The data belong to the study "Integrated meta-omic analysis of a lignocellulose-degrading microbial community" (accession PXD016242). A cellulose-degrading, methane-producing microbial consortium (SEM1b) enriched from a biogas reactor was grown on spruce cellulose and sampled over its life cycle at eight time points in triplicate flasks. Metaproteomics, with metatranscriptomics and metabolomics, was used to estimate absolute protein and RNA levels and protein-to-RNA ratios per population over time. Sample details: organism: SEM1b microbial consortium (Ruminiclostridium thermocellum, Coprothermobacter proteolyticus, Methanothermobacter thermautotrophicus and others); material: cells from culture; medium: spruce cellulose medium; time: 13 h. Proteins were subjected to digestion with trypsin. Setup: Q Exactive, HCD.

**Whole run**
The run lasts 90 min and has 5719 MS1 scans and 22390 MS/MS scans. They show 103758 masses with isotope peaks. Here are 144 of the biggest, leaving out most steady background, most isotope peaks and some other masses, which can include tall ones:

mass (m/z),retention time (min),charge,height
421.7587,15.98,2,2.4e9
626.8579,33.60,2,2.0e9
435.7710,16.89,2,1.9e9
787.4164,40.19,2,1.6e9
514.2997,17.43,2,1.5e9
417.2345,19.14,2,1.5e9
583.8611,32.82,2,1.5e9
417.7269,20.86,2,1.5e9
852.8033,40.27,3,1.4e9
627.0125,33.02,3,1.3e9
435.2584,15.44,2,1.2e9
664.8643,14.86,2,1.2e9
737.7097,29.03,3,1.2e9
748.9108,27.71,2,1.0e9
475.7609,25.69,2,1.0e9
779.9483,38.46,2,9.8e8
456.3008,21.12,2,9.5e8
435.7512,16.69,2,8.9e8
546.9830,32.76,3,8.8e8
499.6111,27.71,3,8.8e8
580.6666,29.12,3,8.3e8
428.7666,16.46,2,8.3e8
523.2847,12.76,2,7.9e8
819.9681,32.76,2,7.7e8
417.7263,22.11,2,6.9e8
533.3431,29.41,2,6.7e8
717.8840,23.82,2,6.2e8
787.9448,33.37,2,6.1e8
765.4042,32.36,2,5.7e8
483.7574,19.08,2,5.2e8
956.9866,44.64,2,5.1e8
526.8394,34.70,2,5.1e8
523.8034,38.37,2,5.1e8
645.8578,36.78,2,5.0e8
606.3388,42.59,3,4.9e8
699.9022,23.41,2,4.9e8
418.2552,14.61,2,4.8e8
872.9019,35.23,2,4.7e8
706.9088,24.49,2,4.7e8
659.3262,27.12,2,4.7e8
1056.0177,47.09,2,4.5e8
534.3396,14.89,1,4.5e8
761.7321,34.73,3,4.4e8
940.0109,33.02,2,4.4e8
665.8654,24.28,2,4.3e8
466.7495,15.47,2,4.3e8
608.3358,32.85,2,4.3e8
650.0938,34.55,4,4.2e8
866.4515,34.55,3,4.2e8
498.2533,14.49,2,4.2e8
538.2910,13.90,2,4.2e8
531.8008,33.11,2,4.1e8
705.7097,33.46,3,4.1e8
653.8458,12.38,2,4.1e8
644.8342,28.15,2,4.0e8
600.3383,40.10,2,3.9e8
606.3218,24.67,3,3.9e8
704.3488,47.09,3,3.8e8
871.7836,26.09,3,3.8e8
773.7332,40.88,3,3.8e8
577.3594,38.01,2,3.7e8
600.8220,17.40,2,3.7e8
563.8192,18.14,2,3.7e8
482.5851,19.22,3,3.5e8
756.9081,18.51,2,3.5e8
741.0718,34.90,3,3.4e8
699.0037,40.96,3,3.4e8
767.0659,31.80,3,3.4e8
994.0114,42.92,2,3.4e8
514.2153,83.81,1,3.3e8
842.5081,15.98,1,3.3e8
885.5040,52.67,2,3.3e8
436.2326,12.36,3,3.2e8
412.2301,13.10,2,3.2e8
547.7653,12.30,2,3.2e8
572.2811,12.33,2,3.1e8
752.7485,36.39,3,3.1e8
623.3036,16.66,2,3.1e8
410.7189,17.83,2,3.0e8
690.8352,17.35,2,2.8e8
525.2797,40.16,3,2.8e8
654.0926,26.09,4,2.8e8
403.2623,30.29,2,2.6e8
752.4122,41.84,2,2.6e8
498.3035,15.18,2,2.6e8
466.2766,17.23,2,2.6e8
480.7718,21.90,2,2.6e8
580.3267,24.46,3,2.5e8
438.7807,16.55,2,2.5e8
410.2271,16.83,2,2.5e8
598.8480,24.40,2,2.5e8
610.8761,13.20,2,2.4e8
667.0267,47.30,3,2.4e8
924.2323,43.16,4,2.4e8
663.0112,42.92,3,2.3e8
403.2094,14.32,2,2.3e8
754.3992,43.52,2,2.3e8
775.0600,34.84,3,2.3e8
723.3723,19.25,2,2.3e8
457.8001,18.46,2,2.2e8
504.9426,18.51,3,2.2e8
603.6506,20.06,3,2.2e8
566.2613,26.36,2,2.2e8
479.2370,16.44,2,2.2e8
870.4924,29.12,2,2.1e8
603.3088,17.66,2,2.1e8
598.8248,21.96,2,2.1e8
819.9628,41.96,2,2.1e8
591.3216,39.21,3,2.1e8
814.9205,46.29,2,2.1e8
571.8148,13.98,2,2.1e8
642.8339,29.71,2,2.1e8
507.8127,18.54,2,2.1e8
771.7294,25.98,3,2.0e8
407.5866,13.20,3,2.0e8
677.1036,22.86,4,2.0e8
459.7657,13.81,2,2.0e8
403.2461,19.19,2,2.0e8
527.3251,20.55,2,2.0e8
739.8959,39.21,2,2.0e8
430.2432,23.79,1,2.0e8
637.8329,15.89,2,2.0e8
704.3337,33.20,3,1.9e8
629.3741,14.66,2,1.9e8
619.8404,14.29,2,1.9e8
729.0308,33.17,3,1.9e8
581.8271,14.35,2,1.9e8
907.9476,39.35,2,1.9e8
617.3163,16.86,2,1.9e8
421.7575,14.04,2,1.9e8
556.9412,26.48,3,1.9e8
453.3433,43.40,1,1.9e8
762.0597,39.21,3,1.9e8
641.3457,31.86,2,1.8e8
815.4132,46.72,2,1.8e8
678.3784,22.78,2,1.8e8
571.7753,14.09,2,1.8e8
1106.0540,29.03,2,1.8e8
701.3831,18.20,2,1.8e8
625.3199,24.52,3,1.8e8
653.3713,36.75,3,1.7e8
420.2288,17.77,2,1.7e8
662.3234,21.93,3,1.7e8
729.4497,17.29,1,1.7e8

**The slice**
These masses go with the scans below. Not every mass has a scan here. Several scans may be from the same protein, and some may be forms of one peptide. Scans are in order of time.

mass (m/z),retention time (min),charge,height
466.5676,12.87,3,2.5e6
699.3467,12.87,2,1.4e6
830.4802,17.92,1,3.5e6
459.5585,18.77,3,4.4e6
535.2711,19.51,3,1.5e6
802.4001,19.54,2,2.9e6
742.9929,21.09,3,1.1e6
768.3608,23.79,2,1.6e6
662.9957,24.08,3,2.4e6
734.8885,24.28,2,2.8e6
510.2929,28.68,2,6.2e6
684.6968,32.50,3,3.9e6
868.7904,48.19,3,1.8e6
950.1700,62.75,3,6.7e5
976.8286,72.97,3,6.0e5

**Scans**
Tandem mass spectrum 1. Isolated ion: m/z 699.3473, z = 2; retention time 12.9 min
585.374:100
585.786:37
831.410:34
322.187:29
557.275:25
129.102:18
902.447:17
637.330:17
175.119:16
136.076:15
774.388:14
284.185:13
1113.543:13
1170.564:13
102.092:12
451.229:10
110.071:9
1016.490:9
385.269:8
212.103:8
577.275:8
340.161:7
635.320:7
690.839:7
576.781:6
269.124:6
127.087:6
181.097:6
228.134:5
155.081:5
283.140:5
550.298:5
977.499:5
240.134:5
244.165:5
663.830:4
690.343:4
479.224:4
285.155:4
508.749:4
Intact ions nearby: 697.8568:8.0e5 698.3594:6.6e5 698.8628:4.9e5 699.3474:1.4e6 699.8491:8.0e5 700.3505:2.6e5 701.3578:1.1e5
Fragment annotation:
175.119: y1
322.187: y2
451.229: y3
550.298: y4
637.330: y5
774.388: y6
831.410: y7
902.447: y8
1016.490: y9
508.749: y9 2+
1113.543: y10
557.275: y10 2+
1170.564: y11
585.786: y11 2+
635.320: y12 2+
663.830: y13 2+
228.134: b3
285.155: b4
576.781: y11-H2O 2+
577.275: y11-NH3 2+
479.224: b6-NH3
690.343: precursor-H2O 2+
690.839: precursor-NH3 2+
127.087: int(GP-CO)
155.081: int(GP)
212.103: int(PN)
269.124: int(GPN)
283.140: int(PNA)
340.161: int(GPNA)
110.071: immonium H
Assignment: AGVGPNAGHSVEFR
Match confidence: very high
Source protein: Adenylosuccinate synthetase (purA, O26712, Methanothermobacter thermautotrophicus)

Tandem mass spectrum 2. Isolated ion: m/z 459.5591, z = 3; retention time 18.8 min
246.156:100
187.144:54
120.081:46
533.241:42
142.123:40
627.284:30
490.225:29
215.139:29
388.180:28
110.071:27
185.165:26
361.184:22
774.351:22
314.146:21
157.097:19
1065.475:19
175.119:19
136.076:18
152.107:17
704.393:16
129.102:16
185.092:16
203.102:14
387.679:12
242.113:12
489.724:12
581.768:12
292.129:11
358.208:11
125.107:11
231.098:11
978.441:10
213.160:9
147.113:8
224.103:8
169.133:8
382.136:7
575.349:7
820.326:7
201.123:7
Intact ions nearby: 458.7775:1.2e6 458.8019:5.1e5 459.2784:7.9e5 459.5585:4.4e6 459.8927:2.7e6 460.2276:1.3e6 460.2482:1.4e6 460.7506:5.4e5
Fragment annotation:
175.119: y1
246.156: y2
361.184: y3
490.225: y4
627.284: y5
314.146: y5 2+
774.351: y6
387.679: y6 2+
978.441: y8
489.724: y8 2+
1065.475: y9
533.241: y9 2+
581.768: y10 2+
388.180: y10 3+
215.139: b2
187.144: a2
157.097: int(PS-CO)
185.092: int(PS)
224.103: int(PSG-H2O)
242.113: int(PSG)
292.129: int(SGF)
382.136: int(HED)
110.071: immonium H
120.081: immonium F
Assignment: LTPSGFFHEDAR
Match confidence: very high
Source protein: Adenylosuccinate synthetase (purA, O26712, Methanothermobacter thermautotrophicus)

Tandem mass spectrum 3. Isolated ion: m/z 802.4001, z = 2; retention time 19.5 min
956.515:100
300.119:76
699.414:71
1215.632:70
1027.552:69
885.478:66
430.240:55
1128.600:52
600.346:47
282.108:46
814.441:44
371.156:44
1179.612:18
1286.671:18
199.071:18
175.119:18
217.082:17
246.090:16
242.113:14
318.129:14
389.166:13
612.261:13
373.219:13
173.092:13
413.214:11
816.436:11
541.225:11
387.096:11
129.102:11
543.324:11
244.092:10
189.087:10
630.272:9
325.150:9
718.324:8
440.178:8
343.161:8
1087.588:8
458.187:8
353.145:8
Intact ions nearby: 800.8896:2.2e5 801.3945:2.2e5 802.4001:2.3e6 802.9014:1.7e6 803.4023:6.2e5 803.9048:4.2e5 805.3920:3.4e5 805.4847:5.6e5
Fragment annotation:
175.119: y1
373.219: y3
430.240: y4
543.324: y5
600.346: y6
699.414: y7
814.441: y8
885.478: y9
956.515: y10
1027.552: y11
1128.600: y12
1215.632: y13
1286.671: y14
217.082: b2
318.129: b3
389.166: b4
413.214: y4-NH3
199.071: b2-H2O
300.119: b3-H2O
371.156: b4-H2O
458.187: b5-H2O
630.272: b7-H2O
189.087: a2
173.092: int(TA)
343.161: int(ADVG)
Assignment: DTTASTAAADVGIGPTR
Match confidence: very high
Source protein: Adenylosuccinate synthetase (purA, O26712, Methanothermobacter thermautotrophicus)

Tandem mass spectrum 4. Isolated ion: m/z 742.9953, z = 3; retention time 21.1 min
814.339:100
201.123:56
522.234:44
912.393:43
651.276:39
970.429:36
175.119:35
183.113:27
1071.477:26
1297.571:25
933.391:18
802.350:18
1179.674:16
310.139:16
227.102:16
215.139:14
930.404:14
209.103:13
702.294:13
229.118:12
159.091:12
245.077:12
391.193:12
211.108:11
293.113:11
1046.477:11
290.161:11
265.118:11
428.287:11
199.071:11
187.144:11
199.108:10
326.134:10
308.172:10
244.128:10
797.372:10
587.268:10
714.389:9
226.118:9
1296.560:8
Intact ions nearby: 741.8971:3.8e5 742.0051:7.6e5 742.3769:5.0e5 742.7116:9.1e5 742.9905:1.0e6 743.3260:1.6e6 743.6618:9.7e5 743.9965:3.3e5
Fragment annotation:
175.119: y1
391.193: y3
522.234: y4
651.276: y5
814.339: y6
970.429: y8
1071.477: y9
1297.571: y11
229.118: b2
930.404: b8
211.108: b2-H2O
326.134: b3-H2O
797.372: b7-H2O
912.393: b8-H2O
1296.560: b12-H2O
201.123: a2
199.108: int(PE-CO)
227.102: int(PE)
244.128: int(DK)
245.077: int(DE)
265.118: int(YE-CO)
293.113: int(YE)
Assignment: EVDEDKVDPETGVYEMTDR
Match confidence: very high
Source protein: Protein translocase subunit SecD (secD, A3DDV9, Acetivibrio thermocellus)

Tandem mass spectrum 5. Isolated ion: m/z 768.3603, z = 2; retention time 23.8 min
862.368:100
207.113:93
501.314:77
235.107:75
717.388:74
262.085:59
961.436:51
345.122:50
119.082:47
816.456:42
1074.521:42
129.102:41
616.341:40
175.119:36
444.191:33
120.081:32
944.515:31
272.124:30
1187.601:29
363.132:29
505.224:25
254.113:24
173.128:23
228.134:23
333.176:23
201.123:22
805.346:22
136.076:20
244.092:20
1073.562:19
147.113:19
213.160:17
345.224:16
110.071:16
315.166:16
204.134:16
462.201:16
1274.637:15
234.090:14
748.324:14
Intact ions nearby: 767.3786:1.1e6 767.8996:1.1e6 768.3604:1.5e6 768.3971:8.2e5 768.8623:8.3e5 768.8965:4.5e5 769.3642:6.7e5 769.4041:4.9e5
Fragment annotation:
147.113: y1
204.134: y2
333.176: y3
505.224: y5
748.324: y7
805.346: y8
862.368: y9
961.436: y10
1074.521: y11
1274.637: y13
262.085: b2
363.132: b3
462.201: b4
129.102: y1-H2O
315.166: y3-H2O
345.122: b3-H2O
444.191: b4-H2O
234.090: a2
Assignment: TC[Carbamidomethyl]TVLVGGGWGDEGK
Match confidence: very high
Source protein: Adenylosuccinate synthetase (purA, O26712, Methanothermobacter thermautotrophicus)

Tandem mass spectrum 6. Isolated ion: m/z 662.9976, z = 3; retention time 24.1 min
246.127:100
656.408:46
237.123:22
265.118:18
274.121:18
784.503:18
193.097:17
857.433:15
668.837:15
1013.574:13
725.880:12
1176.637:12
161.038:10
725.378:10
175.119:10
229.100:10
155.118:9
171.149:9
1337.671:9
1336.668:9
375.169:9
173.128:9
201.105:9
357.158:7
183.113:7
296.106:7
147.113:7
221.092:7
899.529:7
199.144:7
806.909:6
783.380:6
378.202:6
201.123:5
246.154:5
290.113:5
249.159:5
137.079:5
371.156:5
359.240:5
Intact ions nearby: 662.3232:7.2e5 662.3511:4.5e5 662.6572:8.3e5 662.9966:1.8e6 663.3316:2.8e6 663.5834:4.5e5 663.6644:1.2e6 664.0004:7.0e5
Fragment annotation:
175.119: y1
246.154: y2
359.240: y3
656.408: y6
784.503: y7
899.529: y8
1013.574: y9
1176.637: y10
1336.668: y11
668.837: y11 2+
725.378: y12 2+
806.909: y13 2+
857.433: y14 2+
274.121: b2
375.169: b3
357.158: b3-H2O
246.127: a2
173.128: int(SI-CO)
183.113: int(SI-H2O)
201.123: int(SI)
237.123: int(TY-CO)
265.118: int(TY)
378.202: int(ITY)
725.880: y12 2+ isotope
1337.671: y11 isotope
Assignment: C[Carbamidomethyl]ITYLC[Carbamidomethyl]YNDKPSIIAR
Match confidence: very high
Source protein: Adenylosuccinate synthetase (purA, O26712, Methanothermobacter thermautotrophicus)

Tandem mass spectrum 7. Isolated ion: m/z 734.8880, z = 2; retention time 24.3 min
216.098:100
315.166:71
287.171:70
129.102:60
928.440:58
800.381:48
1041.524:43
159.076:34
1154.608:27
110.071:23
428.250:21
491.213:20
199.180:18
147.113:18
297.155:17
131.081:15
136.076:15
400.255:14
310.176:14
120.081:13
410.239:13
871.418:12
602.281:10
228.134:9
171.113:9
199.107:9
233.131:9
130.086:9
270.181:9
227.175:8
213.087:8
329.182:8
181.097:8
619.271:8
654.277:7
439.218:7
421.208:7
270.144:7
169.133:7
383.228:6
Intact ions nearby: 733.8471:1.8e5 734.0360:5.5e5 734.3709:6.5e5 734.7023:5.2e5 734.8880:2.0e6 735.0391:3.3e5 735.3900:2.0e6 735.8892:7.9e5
Fragment annotation:
147.113: y1
310.176: y2
439.218: y3
602.281: y4
800.381: y6
871.418: y7
928.440: y8
1041.524: y9
1154.608: y10
159.076: b2
216.098: b3
315.166: b4
428.250: b5
129.102: y1-H2O
130.086: y1-NH3
421.208: y3-H2O
297.155: b4-H2O
410.239: b5-H2O
131.081: a2
287.171: a4
400.255: a5
171.113: int(IG)
181.097: int(PT-H2O)
199.107: int(PT)
199.180: int(II-CO)
227.175: int(II)
228.134: int(AGV)
270.144: int(APT)
270.181: int(GVI)
491.213: int(PTYE)
654.277: int(PTYEY)
136.076: immonium Y
Assignment: SAGVIIGAPTYEYK
Match confidence: very high
Source protein: Beta-lactamase domain protein (Cthe_1485, A3DFI5, Acetivibrio thermocellus)

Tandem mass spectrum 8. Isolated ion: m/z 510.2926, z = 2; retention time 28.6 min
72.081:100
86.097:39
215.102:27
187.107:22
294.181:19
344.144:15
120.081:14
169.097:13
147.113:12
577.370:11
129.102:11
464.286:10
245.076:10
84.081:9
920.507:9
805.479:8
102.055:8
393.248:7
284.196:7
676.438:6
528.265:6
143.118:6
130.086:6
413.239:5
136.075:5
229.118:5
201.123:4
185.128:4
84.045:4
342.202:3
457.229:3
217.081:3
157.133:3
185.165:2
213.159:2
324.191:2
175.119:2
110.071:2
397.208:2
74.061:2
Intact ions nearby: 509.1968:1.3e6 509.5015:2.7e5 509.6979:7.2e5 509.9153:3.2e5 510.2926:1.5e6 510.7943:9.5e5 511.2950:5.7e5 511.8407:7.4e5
Fragment annotation:
147.113: y1
294.181: y2
393.248: y3
464.286: y4
577.370: y5
676.438: y6
805.479: y7
920.507: y8
215.102: b2
344.144: b3
129.102: y1-H2O
130.086: y1-NH3
187.107: a2
157.133: int(IA-CO)
185.128: int(IA)
185.165: int(VI-CO)
201.123: int(EV-CO)
213.159: int(VI)
217.081: int(DE-CO)
229.118: int(EV)
245.076: int(DE)
284.196: int(VIA)
324.191: int(EVI-H2O)
342.202: int(EVI)
413.239: int(EVIA)
457.229: int(DEVI)
72.081: immonium V
84.045: immonium E-H2O
84.081: immonium K-NH3
86.097: immonium L/I
102.055: immonium E
120.081: immonium F
Assignment: VDEVIAVFK
Match confidence: very high
Source protein: Adenylosuccinate synthetase (purA, O26712, Methanothermobacter thermautotrophicus)

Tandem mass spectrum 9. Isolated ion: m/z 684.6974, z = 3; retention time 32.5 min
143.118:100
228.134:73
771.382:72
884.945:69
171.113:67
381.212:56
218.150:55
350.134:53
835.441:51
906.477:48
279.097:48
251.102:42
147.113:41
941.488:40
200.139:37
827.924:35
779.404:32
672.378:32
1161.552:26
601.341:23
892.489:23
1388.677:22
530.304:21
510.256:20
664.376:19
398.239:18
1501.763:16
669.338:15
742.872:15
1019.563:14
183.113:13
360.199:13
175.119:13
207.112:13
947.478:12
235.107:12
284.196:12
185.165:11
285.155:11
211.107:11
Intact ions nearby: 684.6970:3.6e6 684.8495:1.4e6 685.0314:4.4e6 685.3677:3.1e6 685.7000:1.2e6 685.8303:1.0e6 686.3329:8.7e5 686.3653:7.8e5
Fragment annotation:
147.113: y1
218.150: y2
381.212: y3
510.256: y4
669.338: y11 2+
742.872: y12 2+
771.382: y13 2+
827.924: y14 2+
884.945: y15 2+
941.488: y16 2+
171.113: b2
284.196: b3
398.239: b4
200.139: y2-H2O
143.118: a2
207.112: int(YA-CO)
228.134: int(IN)
235.107: int(YA)
285.155: int(NLG)
Assignment: AVINLGFIDRNESIEYAK
Match confidence: very high
Source protein: Protein translocase subunit SecD (secD, A3DDV9, Acetivibrio thermocellus)
Likely co-fragmented peptide: DYALAYAAGIGAGR, 2+, precursor 684.85. Ions: y1 175.119, b2 279.097, b3 350.134, y4 360.199, y6 530.304, y7 601.341, y8 672.378, y9 835.441, y10 906.477, y11 1019.563

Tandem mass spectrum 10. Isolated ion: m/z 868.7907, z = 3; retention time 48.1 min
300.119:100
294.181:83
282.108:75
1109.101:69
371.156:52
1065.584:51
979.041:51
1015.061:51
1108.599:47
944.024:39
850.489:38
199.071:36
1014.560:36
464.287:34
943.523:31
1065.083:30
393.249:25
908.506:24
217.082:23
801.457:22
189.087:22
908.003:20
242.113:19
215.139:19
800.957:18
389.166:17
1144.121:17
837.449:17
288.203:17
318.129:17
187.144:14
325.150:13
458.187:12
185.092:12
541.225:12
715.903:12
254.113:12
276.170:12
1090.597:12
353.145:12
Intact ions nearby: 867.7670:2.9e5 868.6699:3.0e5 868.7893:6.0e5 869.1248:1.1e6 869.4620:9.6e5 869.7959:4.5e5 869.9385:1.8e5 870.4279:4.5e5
Compared with scan 3, this peptide measures about 1000.56 Da heavier. Recurring here: that scan's b2, b3 and b4.
Fragment annotation:
294.181: y2
393.249: y3
464.287: y4
715.903: y13 2+
800.957: y15 2+
850.489: y16 2+
908.003: y17 2+
943.523: y18 2+
979.041: y19 2+
1014.560: y20 2+
1065.083: y21 2+
1108.599: y22 2+
1144.121: y23 2+
217.082: b2
318.129: b3
389.166: b4
276.170: y2-H2O
199.071: b2-H2O
300.119: b3-H2O
371.156: b4-H2O
458.187: b5-H2O
189.087: a2
801.457: y15 2+ isotope
908.506: y17 2+ isotope
944.024: y18 2+ isotope
1015.061: y20 2+ isotope
1065.584: y21 2+ isotope
1109.101: y22 2+ isotope
Assignment: DTTASTAAADVGIGPTRVDEVIAVFK
Match confidence: very high
Source protein: Adenylosuccinate synthetase (purA, O26712, Methanothermobacter thermautotrophicus)

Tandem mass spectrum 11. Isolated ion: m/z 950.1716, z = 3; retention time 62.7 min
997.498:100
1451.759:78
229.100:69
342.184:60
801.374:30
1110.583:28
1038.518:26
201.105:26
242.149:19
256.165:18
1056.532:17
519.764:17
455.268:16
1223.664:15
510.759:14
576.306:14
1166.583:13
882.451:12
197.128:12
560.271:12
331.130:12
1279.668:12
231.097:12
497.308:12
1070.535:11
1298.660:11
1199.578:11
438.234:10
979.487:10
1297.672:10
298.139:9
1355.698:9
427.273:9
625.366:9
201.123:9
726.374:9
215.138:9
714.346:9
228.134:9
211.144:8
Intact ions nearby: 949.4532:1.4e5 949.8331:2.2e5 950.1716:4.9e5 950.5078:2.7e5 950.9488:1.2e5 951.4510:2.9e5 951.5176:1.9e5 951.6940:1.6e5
Fragment annotation: nothing assigned
Assignment: no confident match

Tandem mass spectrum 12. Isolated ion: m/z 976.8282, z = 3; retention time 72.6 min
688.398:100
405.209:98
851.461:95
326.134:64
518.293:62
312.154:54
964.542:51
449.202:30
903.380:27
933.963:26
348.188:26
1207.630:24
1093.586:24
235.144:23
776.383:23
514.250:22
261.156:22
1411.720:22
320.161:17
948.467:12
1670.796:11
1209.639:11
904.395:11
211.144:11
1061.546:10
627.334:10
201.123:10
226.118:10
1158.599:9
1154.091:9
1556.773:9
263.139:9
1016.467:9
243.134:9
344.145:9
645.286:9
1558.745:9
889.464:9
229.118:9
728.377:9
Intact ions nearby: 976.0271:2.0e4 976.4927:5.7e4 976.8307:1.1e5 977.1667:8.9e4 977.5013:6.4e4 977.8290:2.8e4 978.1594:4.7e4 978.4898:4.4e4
Fragment annotation: nothing assigned
Assignment: not identified

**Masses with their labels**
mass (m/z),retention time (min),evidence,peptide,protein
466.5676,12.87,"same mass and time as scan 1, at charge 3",AGVGPNAGHSVEFR,purA
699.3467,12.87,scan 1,AGVGPNAGHSVEFR,purA
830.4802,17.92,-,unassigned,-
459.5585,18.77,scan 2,LTPSGFFHEDAR,purA
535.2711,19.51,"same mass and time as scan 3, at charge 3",DTTASTAAADVGIGPTR,purA
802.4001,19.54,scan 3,DTTASTAAADVGIGPTR,purA
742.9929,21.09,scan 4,EVDEDKVDPETGVYEMTDR,secD
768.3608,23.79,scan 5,TC[Carbamidomethyl]TVLVGGGWGDEGK,purA
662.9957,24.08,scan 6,C[Carbamidomethyl]ITYLC[Carbamidomethyl]YNDKPSIIAR,purA
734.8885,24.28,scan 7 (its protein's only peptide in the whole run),SAGVIIGAPTYEYK,Beta-lactamase domain protein (A3DFI5) (rests on one peptide)
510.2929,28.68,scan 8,VDEVIAVFK,purA
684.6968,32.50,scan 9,AVINLGFIDRNESIEYAK,secD
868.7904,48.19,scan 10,DTTASTAAADVGIGPTRVDEVIAVFK,purA
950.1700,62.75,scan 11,unassigned,-
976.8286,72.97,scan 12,unassigned,-

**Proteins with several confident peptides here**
- Scans 1, 2, 3, 5, 6, 8 and 10: 7 peptides of Adenylosuccinate synthetase (purA, O26712, Methanothermobacter thermautotrophicus). These scans cover residues 2-16, 19-48, 56-67 and 197-222 of its 340 residues.
- Scans 4 and 9: 2 peptides of Protein translocase subunit SecD (secD, A3DDV9, Acetivibrio thermocellus). These scans cover residues 132-150 and 222-239 of its 445 residues.